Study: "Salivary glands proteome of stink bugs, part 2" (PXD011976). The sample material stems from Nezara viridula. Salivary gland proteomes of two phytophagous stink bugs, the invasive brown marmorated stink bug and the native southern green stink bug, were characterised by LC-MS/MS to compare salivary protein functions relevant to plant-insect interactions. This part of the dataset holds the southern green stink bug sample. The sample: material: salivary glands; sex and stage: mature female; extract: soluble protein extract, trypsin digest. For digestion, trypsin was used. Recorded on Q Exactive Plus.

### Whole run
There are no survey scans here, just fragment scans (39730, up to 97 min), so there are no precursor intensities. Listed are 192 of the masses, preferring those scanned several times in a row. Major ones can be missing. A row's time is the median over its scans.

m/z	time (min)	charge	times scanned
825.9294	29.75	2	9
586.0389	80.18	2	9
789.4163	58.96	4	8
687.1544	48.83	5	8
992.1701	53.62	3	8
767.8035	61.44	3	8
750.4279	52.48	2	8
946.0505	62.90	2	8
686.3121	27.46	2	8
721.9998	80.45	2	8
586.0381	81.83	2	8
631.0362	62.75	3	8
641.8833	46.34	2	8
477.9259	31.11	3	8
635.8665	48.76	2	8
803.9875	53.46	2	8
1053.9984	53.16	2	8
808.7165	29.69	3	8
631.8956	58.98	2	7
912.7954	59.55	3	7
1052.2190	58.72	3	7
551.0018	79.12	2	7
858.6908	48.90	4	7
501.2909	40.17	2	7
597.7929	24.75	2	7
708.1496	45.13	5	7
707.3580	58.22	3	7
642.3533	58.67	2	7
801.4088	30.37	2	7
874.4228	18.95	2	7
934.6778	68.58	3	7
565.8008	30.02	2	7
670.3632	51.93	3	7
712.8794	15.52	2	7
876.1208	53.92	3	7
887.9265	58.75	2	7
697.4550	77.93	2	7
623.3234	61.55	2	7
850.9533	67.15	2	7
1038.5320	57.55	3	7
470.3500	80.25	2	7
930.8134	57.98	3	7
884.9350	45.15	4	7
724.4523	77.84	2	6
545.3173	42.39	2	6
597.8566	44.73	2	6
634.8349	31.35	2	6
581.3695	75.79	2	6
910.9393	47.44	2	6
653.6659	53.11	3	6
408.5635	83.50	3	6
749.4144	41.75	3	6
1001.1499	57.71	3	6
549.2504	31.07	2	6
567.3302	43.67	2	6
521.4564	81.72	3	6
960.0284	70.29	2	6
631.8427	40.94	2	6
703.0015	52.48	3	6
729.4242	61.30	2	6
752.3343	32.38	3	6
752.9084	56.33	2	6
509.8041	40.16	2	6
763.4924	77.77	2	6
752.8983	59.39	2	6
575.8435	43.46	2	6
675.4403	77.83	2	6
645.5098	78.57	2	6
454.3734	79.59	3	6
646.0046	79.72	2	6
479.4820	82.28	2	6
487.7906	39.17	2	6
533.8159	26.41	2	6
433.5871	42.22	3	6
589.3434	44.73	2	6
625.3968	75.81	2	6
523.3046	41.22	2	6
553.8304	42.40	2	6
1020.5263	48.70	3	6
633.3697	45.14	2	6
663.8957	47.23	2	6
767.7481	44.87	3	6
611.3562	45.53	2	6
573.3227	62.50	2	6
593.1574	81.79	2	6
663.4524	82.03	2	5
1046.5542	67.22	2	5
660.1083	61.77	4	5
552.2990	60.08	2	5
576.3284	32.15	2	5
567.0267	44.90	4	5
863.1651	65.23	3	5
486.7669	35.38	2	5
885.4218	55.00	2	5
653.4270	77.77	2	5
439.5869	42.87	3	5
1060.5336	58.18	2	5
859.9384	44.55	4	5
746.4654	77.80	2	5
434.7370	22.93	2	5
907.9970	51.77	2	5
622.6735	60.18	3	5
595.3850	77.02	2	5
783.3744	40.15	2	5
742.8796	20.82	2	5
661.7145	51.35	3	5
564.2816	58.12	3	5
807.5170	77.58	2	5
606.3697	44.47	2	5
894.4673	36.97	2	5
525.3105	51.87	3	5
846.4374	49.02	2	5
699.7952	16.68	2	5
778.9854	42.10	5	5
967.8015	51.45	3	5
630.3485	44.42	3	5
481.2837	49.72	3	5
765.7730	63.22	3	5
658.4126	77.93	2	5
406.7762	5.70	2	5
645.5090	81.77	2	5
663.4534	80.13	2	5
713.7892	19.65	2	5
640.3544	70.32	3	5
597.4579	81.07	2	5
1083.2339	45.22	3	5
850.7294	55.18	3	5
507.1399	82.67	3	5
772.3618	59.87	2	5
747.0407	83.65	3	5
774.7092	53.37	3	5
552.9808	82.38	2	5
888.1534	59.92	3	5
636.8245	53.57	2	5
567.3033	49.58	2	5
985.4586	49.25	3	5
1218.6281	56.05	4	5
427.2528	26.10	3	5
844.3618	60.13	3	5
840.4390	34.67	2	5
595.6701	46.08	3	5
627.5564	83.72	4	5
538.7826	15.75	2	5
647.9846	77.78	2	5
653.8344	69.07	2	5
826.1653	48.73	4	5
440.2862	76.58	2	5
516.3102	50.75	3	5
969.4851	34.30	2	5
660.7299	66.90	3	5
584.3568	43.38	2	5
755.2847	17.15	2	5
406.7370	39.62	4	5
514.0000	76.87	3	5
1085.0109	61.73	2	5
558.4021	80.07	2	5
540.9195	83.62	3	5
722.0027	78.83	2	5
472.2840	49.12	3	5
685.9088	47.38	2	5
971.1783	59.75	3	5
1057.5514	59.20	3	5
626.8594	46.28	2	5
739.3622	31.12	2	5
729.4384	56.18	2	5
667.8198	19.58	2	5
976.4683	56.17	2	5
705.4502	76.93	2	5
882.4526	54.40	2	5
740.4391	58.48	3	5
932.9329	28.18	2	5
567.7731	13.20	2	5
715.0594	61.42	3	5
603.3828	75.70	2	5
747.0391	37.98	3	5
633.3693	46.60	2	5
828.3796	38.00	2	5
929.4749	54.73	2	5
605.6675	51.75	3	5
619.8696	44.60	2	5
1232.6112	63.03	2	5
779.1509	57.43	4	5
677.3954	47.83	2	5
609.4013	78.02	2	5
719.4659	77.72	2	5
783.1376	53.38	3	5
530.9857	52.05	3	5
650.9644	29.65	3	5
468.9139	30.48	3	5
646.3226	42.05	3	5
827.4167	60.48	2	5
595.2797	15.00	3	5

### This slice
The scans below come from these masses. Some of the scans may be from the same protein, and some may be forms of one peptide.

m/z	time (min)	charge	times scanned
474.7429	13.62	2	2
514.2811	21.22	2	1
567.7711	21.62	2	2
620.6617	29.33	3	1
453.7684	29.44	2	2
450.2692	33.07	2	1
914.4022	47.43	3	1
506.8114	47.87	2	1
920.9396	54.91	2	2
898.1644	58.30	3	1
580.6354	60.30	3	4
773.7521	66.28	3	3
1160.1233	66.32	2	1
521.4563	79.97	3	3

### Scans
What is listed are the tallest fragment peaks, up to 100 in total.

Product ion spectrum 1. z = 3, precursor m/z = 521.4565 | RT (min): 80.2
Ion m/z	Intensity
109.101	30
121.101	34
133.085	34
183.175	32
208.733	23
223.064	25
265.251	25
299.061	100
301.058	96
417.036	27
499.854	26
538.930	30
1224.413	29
Best match: unassigned

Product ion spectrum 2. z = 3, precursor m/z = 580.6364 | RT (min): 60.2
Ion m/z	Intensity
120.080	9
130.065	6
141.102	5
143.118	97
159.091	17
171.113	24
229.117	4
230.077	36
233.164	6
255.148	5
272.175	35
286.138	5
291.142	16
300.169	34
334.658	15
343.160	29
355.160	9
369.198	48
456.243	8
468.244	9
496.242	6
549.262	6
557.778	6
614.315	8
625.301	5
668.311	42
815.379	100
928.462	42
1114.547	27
Best match: GLDNLLWIFSPDHGR
Assignment confidence: near certain
Runners-up: none
From: GH26 domain-containing protein (NEZAVI_LOCUS689, A0A9P0GZI8)
Peak assignments: 120.080 imm. F, 143.118 a2+, 159.091 imm. W, 171.113 b2+, 229.117 int(LD), 230.077 int(DN), 272.175 int(LW-CO), 286.138 b3+, 291.142 y5++, 300.169 int(LW), 334.658 y6++, 343.160 int(LDN), 369.198 y3+, 456.243 int(LDNL), 496.242 b5-NH3+, 549.262 y9-NH3++, 557.778 y9++, 614.315 y10++, 668.311 y6+, 815.379 y7+, 928.462 y8+, 1114.547 y9+

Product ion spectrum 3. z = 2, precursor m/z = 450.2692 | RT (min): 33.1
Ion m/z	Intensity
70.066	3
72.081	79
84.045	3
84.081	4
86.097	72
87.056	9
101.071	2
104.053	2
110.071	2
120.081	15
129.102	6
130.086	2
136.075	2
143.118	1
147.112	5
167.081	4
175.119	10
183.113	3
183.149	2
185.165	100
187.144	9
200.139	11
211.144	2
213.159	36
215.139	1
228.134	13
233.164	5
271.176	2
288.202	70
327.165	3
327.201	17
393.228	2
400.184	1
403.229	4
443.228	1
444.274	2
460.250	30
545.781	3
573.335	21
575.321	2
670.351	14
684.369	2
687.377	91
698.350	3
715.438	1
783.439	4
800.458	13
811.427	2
Best match: VLNLGDLR
Assignment confidence: near certain
Runners-up: none
From: GH26 domain-containing protein (NEZAVI_LOCUS689, A0A9P0GZI8)
Peak assignments: 72.081 imm. V, 86.097 imm. L/I, 87.056 imm. N, 175.119 y1+, 185.165 a2+, 200.139 int(LN-CO), 213.159 b2+, 228.134 int(LN), 271.176 y2-NH3+, 288.202 y2+, 327.201 b3+, 400.184 int(NLGD), 403.229 y3+, 443.228 y4-NH3+, 460.250 y4+, 573.335 y5+, 670.351 y6-NH3+, 687.377 y6+, 783.439 y7-NH3+, 800.458 y7+

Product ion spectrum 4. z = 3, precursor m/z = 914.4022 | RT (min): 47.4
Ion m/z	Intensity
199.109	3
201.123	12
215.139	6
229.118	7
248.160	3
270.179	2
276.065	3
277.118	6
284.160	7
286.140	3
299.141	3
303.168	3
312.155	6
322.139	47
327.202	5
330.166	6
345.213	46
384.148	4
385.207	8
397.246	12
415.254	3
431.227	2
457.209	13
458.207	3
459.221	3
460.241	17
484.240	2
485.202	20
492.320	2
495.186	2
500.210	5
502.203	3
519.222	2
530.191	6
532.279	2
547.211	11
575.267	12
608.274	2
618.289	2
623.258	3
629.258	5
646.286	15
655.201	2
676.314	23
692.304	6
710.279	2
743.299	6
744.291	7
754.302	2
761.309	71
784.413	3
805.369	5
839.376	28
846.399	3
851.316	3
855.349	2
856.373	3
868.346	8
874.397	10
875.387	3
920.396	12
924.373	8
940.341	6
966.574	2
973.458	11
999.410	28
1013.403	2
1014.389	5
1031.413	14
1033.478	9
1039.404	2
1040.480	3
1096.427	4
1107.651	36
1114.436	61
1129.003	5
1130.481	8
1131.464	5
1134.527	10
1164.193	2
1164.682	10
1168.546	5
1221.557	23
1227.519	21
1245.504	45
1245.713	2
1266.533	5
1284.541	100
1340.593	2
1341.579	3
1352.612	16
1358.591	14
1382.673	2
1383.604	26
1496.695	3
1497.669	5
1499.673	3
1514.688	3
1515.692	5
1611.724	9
Best match: TGYYPGDNYVDIVGLDC(+57.02)YTDDPTK
Assignment confidence: near certain
Runners-up: none
From: GH26 domain-containing protein (NEZAVI_LOCUS689, A0A9P0GZI8)
Peak assignments: 199.109 int(PT), 201.123 int(DI-CO), 229.118 int(DI), 248.160 y2+, 270.179 int(IVG), 276.065 int(DC(+57.02)), 286.140 int(GLD), 322.139 b3+, 327.202 y3-H2O+, 345.213 y3+, 384.148 int(PGDN), 385.207 int(DIVG), 457.209 a4+, 460.241 y4+, 485.202 b4+, 500.210 y8++, 547.211 int(PGDNY), 575.267 y5+, 646.286 int(PGDNYV), 676.314 y6+, 692.304 y12++, 754.302 b7+, 839.376 y7+, 851.316 b8-NH3+, 868.346 b8+, 999.410 y8+, 1013.403 b9-H2O+, 1014.389 b9-NH3+, 1031.413 b9+, 1096.427 y9-H2O+, 1114.436 y9+, 1129.003 y20++, 1130.481 b10+, 1227.519 y10+, 1245.504 b11+, 1266.533 y11-H2O+, 1284.541 y11+, 1358.591 b12+, 1383.604 y12+, 1496.695 y13+, 1514.688 b14+, 1611.724 y14+

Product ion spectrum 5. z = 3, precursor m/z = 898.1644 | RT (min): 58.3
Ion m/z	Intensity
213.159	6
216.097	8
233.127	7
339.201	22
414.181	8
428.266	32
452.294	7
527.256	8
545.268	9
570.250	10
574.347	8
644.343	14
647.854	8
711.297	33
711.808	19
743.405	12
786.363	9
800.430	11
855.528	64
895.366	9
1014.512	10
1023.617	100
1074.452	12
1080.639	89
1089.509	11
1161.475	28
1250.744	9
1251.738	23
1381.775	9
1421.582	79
Best match: IVAC(+57.02)TVVGVDPSIMGIGPAPAITNVLK
Assignment confidence: very likely
Runners-up: none
From: Uncharacterized protein (NEZAVI_LOCUS3092, A0A9P0E5U9)
Peak assignments: 213.159 b2+, 216.097 int(TN), 339.201 int(IGPA), 428.266 y8++, 527.256 b5-H2O+, 545.268 b5+, 574.347 y5+, 644.343 b6+, 743.405 b7+, 800.430 b8+, 855.528 y8+, 1014.512 b10+, 1023.617 y10+, 1080.639 y11+, 1250.744 y13+, 1381.775 y14+

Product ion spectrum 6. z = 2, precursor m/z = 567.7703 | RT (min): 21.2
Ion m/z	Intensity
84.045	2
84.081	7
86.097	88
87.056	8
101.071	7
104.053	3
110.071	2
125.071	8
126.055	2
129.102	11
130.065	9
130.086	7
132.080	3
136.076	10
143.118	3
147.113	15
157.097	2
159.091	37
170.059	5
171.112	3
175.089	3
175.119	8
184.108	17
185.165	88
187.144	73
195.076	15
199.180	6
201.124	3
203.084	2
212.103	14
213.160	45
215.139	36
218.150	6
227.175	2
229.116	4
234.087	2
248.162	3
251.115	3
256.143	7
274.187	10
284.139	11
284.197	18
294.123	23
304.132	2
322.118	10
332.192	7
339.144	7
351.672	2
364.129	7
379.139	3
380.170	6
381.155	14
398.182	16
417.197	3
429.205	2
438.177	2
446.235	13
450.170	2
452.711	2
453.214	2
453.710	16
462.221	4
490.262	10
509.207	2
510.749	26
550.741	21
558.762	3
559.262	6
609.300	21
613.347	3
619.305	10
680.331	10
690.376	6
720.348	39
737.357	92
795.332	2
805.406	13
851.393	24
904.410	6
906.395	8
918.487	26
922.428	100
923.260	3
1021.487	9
Best match: NPWGAYNNAK
Assignment confidence: near certain
Runners-up: none
From: GH26 domain-containing protein (NEZAVI_LOCUS689, A0A9P0GZI8)
Peak assignments: 84.081 imm. K-NH3, 87.056 a1+, 129.102 y1-H2O+, 130.086 y1-NH3+, 136.076 imm. Y, 147.113 y1+, 159.091 imm. W, 184.108 a2+, 195.076 b2-NH3+, 201.124 y2-NH3+, 212.103 b2+, 218.150 y2+, 332.192 y3+, 380.170 b3-H2O+, 381.155 b3-NH3+, 398.182 b3+, 429.205 y4-NH3+, 438.177 b4-NH3+, 446.235 y4+, 453.710 y8-NH3++, 462.221 y8++, 510.749 y9++, 558.762 p-H2O++, 609.300 y5+, 680.331 y6+, 737.357 y7+
Another precursor seems to contribute: IVAMTESEVR, charge 2, m/z 567.80; its peaks: 175.119 y1+, 213.160 b2+, 274.187 y2+, 284.197 b3+, 490.262 y4+, 619.305 y5+, 720.348 y6+, 851.393 y7+, 922.428 y8+

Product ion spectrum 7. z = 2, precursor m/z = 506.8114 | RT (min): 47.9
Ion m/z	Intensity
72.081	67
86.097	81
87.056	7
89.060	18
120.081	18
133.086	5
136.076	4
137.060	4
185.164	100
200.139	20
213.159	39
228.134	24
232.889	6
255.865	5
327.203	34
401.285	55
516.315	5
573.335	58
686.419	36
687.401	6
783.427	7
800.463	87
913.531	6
Compared with scan 3, the neutral mass is about 113.08 Da heavier. Shared peaks include that scan's b2+ and b3+. Moved by the same mass: that scan's y2+ to 401.285 (y3+ here), y3+ to 516.315 (y4+ here), y4+ to 573.335 (y5+ here), y5+ to 686.419 (y6+ here), y6+ to 800.463 (y7+ here).
Best match: VLNLGDLRI
Assignment confidence: near certain
Runners-up: none
From: GH26 domain-containing protein (NEZAVI_LOCUS689, A0A9P0GZI8)
Peak assignments: 72.081 imm. V, 86.097 imm. L/I, 87.056 imm. N, 185.164 a2+, 200.139 int(LN-CO), 213.159 b2+, 228.134 int(LN), 327.203 b3+, 401.285 y3+, 516.315 y4+, 573.335 y5+, 686.419 y6+, 800.463 y7+

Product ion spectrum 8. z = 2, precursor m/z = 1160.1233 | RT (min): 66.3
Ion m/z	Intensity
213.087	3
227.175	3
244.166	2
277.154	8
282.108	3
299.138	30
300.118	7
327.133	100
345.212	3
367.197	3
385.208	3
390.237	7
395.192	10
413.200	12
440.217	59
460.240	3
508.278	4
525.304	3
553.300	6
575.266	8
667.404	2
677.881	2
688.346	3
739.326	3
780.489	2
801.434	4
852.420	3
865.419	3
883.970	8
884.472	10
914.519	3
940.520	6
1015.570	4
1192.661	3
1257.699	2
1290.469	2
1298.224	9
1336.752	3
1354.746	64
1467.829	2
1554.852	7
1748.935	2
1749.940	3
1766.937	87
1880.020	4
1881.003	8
Best match: YYILPDSLPLETLLIDDTPK
Assignment confidence: near certain
Runners-up: none
From: Small nuclear ribonucleoprotein Sm D1 (NEZAVI_LOCUS1887, A0A9P0GWT4)
Peak assignments: 213.087 int(PD), 227.175 int(IL), 244.166 y2+, 277.154 int(YI), 282.108 int(PDS-H2O), 299.138 a2+, 300.118 int(PDS), 327.133 b2+, 345.212 y3+, 390.237 int(YIL), 413.200 int(LPDS), 440.217 b3+, 460.240 y4+, 525.304 a4+, 553.300 b4+, 575.266 y5+, 667.404 int(PLETLL), 677.881 y12++, 688.346 y6+, 801.434 y7+, 852.420 b7+, 883.970 y16++, 884.472 y16++ isotope, 914.519 y8+, 940.520 y17++, 1015.570 y9+, 1257.699 y11+, 1354.746 y12+, 1467.829 y13+, 1554.852 y14+, 1748.935 y16-H2O+, 1749.940 y16-H2O+ isotope, 1766.937 y16+, 1880.020 y17+

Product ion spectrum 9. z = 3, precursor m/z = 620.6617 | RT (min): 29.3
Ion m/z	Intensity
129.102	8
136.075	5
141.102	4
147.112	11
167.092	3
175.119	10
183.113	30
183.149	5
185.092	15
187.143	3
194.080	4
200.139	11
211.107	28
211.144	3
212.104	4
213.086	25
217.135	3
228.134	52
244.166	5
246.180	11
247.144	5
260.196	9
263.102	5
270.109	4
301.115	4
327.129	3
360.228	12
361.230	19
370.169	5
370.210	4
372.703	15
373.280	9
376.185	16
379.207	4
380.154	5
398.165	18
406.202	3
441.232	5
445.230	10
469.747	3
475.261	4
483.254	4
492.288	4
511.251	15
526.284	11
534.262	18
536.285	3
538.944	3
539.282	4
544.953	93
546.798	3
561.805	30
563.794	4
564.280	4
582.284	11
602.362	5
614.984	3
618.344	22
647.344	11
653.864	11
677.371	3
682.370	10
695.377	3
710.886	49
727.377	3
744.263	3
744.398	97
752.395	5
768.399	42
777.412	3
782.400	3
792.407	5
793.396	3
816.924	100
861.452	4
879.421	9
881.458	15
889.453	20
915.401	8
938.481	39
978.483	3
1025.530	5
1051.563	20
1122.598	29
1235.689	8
Best match: LNPDGGAIALGHPLGASGSR
Assignment confidence: near certain
Runners-up: none
From: Uncharacterized protein (NEZAVI_LOCUS3092, A0A9P0E5U9)
Peak assignments: 175.119 y1+, 183.149 int(PL-CO), 185.092 int(PD-CO), 200.139 a2+, 211.107 b2-NH3+, 211.144 int(PL), 212.104 int(NP), 213.086 int(PD), 228.134 b2+, 270.109 int(PDG), 301.115 int(DGGA), 327.129 int(NPD), 372.703 y8++, 379.207 int(ALGH), 398.165 int(PDGGA), 406.202 y4+, 441.232 y9++, 469.747 y10++, 483.254 int(PLGASG), 511.251 int(PDGGAI), 526.284 y11++, 534.262 y6+, 544.953 y18+++, 561.805 y12++, 614.984 p-NH3+++, 618.344 y13++, 647.344 y7+, 653.864 y14++, 682.370 y15++, 710.886 y16++, 727.377 y8-NH3+, 744.398 y8+, 768.399 y17++, 816.924 y18++, 881.458 y9+, 938.481 y10+, 1051.563 y11+, 1122.598 y12+, 1235.689 y13+

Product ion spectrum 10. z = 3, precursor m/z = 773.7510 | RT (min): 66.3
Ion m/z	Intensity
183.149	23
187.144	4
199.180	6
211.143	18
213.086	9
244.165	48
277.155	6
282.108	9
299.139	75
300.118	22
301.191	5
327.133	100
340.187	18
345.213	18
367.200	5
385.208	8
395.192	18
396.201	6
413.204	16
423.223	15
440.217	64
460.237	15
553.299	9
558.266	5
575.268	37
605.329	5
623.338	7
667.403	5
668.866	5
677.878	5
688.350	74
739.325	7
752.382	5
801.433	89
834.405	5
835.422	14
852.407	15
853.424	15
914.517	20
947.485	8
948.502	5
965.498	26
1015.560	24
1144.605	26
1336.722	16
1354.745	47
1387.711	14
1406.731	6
Same neutral mass as scan 8, at another charge and at about the same time. Recurring here: that scan's y4+, y5+, y6+, y7+, y8+, y9+, y12+ and y12++.
Best match: YYILPDSLPLETLLIDDTPK
Assignment confidence: near certain
Runners-up: none
From: Small nuclear ribonucleoprotein Sm D1 (NEZAVI_LOCUS1887, A0A9P0GWT4)
Peak assignments: 183.149 int(LP-CO), 211.143 int(LP), 213.086 int(PD), 244.165 y2+, 277.155 int(YI), 282.108 int(PDS-H2O), 299.139 a2+, 300.118 int(PDS), 327.133 b2+, 340.187 int(PLE), 345.213 y3+, 413.204 int(LPDS), 440.217 b3+, 460.237 y4+, 553.299 b4+, 575.268 y5+, 623.338 int(PDSLPL), 667.403 int(PLETLL), 668.866 y12-H2O++, 677.878 y12++, 688.350 y6+, 801.433 y7+, 834.405 b7-H2O+, 852.407 b7+, 914.517 y8+, 947.485 b8-H2O+, 965.498 b8+, 1015.560 y9+, 1144.605 y10+, 1336.722 y12-H2O+, 1354.745 y12+, 1387.711 b12-H2O+

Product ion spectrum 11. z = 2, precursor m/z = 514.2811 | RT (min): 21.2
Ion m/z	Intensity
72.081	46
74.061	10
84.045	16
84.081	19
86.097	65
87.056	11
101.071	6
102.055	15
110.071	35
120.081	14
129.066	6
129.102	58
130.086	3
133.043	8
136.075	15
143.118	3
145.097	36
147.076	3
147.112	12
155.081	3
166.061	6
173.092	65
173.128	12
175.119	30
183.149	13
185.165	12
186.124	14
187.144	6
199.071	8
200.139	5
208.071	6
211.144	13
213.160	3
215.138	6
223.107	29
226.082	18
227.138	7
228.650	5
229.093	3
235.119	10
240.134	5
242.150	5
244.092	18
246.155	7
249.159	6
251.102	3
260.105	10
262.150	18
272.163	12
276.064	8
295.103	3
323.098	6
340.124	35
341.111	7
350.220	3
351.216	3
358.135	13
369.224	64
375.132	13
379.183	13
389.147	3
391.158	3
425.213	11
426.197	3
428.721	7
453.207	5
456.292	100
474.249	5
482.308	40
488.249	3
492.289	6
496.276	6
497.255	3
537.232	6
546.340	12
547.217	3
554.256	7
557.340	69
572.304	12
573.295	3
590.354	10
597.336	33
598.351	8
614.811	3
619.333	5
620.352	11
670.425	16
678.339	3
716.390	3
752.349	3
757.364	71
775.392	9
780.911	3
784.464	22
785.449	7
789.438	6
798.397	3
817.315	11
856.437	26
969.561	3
Best match: ENNLTPLAR
Assignment confidence: near certain
Runners-up: none
From: Uncharacterized protein (NEZAVI_LOCUS3092, A0A9P0E5U9)
Peak assignments: 74.061 imm. T, 84.045 imm. E-H2O, 86.097 imm. L/I, 87.056 imm. N, 102.055 a1+, 175.119 y1+, 226.082 b2-H2O+, 228.650 y4++, 244.092 b2+, 246.155 y2+, 340.124 b3-H2O+, 341.111 b3-NH3+, 358.135 b3+, 453.207 b4-H2O+, 456.292 y4+, 554.256 b5-H2O+, 557.340 y5+, 670.425 y6+, 784.464 y7+
Another precursor seems to contribute: TAVC(+57.02)DIPPR, charge 2, m/z 514.76; its peaks: 173.092 b2+, 369.224 y3+, 482.308 y4+, 547.217 b5+, 597.336 y5+, 757.364 y6+, 856.437 y7+

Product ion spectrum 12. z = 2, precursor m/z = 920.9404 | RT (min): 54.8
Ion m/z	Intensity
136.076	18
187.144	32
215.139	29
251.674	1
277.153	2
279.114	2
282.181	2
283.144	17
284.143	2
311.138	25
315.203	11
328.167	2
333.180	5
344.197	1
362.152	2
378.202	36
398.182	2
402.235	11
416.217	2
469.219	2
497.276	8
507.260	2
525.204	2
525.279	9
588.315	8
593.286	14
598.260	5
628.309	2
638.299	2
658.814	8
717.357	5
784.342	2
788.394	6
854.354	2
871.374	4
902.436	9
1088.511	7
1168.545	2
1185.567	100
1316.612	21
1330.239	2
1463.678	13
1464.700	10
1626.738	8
Best match: TIYFMPWNAEWSPAK
Assignment confidence: near certain
Runners-up: none
From: GH26 domain-containing protein (NEZAVI_LOCUS689, A0A9P0GZI8)
Peak assignments: 136.076 imm. Y, 187.144 a2+, 215.139 b2+, 277.153 int(IY), 279.114 int(FM), 283.144 int(YF-CO), 311.138 int(YF), 315.203 y3+, 378.202 b3+, 398.182 int(PWN), 402.235 y4+, 469.219 int(PWNA), 507.260 b4-H2O+, 588.315 y5+, 593.286 y10++, 598.260 int(PWNAE), 638.299 b5-H2O+, 658.814 y11++, 717.357 y6+, 784.342 int(PWNAEW), 788.394 y7+, 902.436 y8+, 1088.511 y9+, 1168.545 y10-NH3+, 1185.567 y10+, 1316.612 y11+, 1463.678 y12+, 1626.738 y13+

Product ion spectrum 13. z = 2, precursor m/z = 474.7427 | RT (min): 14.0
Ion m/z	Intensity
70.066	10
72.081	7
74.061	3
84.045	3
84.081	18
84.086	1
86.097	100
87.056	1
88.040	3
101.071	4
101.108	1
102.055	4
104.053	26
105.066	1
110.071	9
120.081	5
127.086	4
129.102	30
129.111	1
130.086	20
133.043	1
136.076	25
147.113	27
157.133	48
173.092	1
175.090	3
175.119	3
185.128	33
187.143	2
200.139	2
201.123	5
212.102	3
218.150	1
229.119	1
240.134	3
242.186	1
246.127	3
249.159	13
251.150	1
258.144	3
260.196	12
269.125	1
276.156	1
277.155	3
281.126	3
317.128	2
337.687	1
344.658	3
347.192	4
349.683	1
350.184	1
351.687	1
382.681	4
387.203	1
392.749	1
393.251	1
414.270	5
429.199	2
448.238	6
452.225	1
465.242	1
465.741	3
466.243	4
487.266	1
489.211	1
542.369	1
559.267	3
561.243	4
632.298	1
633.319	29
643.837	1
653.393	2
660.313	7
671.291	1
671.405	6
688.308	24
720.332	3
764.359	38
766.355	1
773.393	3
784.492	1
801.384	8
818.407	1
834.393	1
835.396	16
Best match: LAMGQTAEK
Assignment confidence: near certain
Runners-up: none
From: Uncharacterized protein (NEZAVI_LOCUS3092, A0A9P0E5U9)
Peak assignments: 74.061 imm. T, 84.045 imm. E-H2O, 84.081 imm. K-NH3, 86.097 imm. L/I, 101.071 imm. Q, 101.108 imm. K, 102.055 imm. E, 104.053 imm. M, 129.102 y1-H2O+, 130.086 y1-NH3+, 147.113 y1+, 157.133 a2+, 173.092 int(TA), 185.128 b2+, 258.144 y2-H2O+, 276.156 y2+, 317.128 int(MGQ), 347.192 y3+, 382.681 y7++, 448.238 y4+, 465.741 p-H2O++, 466.243 p-H2O++ isotope, 559.267 y5-NH3+, 633.319 y6+, 764.359 y7+, 835.396 y8+

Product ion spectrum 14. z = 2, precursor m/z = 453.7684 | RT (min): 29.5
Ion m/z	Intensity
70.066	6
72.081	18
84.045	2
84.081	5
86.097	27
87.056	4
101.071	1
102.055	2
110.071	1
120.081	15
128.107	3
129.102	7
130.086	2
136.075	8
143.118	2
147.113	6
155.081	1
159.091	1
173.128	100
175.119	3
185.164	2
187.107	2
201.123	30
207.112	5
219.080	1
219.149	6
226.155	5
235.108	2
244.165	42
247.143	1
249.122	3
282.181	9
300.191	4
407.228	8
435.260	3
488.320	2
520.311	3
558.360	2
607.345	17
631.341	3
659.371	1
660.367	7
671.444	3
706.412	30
Best match: SIVSLYPK
Assignment confidence: near certain
Runners-up: none
From: GH26 domain-containing protein (NEZAVI_LOCUS689, A0A9P0GZI8)
Peak assignments: 70.066 imm. P, 72.081 imm. V, 84.081 imm. K-NH3, 86.097 imm. L/I, 129.102 y1-H2O+, 130.086 y1-NH3+, 136.075 imm. Y, 147.113 y1+, 173.128 a2+, 187.107 int(VS), 201.123 b2+, 226.155 y2-H2O+, 244.165 y2+, 282.181 b3-H2O+, 300.191 b3+, 407.228 y3+, 520.311 y4+, 607.345 y5+, 706.412 y6+

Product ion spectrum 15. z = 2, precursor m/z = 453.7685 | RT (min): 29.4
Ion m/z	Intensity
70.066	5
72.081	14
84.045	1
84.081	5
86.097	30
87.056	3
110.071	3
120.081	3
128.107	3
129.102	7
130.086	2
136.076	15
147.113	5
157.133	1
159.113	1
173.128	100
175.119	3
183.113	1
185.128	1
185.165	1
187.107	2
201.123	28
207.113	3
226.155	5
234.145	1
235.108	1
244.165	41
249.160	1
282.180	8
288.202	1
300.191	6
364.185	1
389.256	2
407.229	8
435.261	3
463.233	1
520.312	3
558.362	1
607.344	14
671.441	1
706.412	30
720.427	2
Same precursor as scan 14 and at about the same time. Recurring here: scan 14's b2+, b3+, y1+, y2+, y3+, y4+, y5+ and y6+.
Best match: SIVSLYPK
Assignment confidence: near certain
Runners-up: none
From: GH26 domain-containing protein (NEZAVI_LOCUS689, A0A9P0GZI8)
Peak assignments: 70.066 imm. P, 72.081 imm. V, 84.081 imm. K-NH3, 86.097 imm. L/I, 129.102 y1-H2O+, 130.086 y1-NH3+, 136.076 imm. Y, 147.113 y1+, 159.113 int(VS-CO), 173.128 a2+, 183.113 b2-H2O+, 187.107 int(VS), 201.123 b2+, 226.155 y2-H2O+, 244.165 y2+, 282.180 b3-H2O+, 300.191 b3+, 364.185 int(SLY), 407.229 y3+, 520.312 y4+, 607.344 y5+, 706.412 y6+

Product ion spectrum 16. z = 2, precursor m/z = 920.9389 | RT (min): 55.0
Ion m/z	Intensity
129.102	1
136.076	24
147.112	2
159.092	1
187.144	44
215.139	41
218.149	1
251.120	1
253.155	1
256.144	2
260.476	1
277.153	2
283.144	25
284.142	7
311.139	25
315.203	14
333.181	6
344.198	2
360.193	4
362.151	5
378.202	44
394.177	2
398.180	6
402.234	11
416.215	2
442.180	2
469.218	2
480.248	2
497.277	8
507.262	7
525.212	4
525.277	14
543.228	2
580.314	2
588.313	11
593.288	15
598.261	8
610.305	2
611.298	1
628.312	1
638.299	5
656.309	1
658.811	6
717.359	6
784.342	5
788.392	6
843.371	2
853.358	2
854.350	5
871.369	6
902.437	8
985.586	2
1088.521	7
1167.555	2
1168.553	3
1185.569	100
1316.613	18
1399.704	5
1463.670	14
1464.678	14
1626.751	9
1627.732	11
Same precursor as scan 12 and at about the same time. Shared peaks include that scan's y8+, y9+, y10+, y10++, y11+, y11++, y12+ and y13+.
Best match: TIYFMPWNAEWSPAK
Assignment confidence: near certain
Runners-up: none
From: GH26 domain-containing protein (NEZAVI_LOCUS689, A0A9P0GZI8)
Peak assignments: 129.102 y1-H2O+, 136.076 imm. Y, 147.112 y1+, 159.092 imm. W, 187.144 a2+, 215.139 b2+, 218.149 y2+, 256.144 int(PW-CO), 277.153 int(IY), 283.144 int(YF-CO), 284.142 int(PW), 311.139 int(YF), 315.203 y3+, 360.193 b3-H2O+, 378.202 b3+, 398.180 int(PWN), 402.234 y4+, 442.180 int(YFM), 469.218 int(PWNA), 497.277 a4+, 507.262 b4-H2O+, 525.277 b4+, 588.313 y5+, 593.288 y10++, 598.261 int(PWNAE), 628.312 a5+, 638.299 b5-H2O+, 656.309 b5+, 658.811 y11++, 717.359 y6+, 784.342 int(PWNAEW), 788.392 y7+, 902.437 y8+, 1088.521 y9+, 1167.555 y10-H2O+, 1168.553 y10-NH3+, 1185.569 y10+, 1316.613 y11+, 1463.670 y12+, 1464.678 y12+ isotope, 1626.751 y13+

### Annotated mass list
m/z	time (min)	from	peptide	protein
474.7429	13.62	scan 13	LAMGQTAEK	Uncharacterized protein (A0A9P0E5U9)
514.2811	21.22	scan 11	ENNLTPLAR	Uncharacterized protein (A0A9P0E5U9)
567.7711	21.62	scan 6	NPWGAYNNAK	GH26 domain-containing protein (A0A9P0GZI8)
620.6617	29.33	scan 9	LNPDGGAIALGHPLGASGSR	Uncharacterized protein (A0A9P0E5U9)
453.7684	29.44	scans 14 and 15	SIVSLYPK	GH26 domain-containing protein (A0A9P0GZI8)
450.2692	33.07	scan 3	VLNLGDLR	GH26 domain-containing protein (A0A9P0GZI8)
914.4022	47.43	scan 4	TGYYPGDNYVDIVGLDC(+57.02)YTDDPTK	GH26 domain-containing protein (A0A9P0GZI8)
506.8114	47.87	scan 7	VLNLGDLRI	GH26 domain-containing protein (A0A9P0GZI8)
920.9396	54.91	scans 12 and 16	TIYFMPWNAEWSPAK	GH26 domain-containing protein (A0A9P0GZI8)
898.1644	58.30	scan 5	IVAC(+57.02)TVVGVDPSIMGIGPAPAITNVLK	Uncharacterized protein (A0A9P0E5U9)
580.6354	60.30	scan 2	GLDNLLWIFSPDHGR	GH26 domain-containing protein (A0A9P0GZI8)
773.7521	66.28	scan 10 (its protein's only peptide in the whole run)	YYILPDSLPLETLLIDDTPK	Small nuclear ribonucleoprotein Sm D1 (A0A9P0GWT4) (rests on one peptide)
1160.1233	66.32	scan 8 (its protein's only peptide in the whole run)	YYILPDSLPLETLLIDDTPK	Small nuclear ribonucleoprotein Sm D1 (A0A9P0GWT4) (rests on one peptide)
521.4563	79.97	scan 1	unlabelled	-

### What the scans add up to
- Scans 2, 3, 4, 6, 7, 12, 14, 15 and 16: 7 peptides of GH26 domain-containing protein (NEZAVI_LOCUS689, A0A9P0GZI8). These scans cover residues 239-253, 257-280, 316-338 and 341-359 of its 359 residues.
- Scans 5, 9, 11 and 13: 4 peptides of Uncharacterized protein (NEZAVI_LOCUS3092, A0A9P0E5U9). These scans cover residues 162-170, 273-308 and 344-363 of its 399 residues.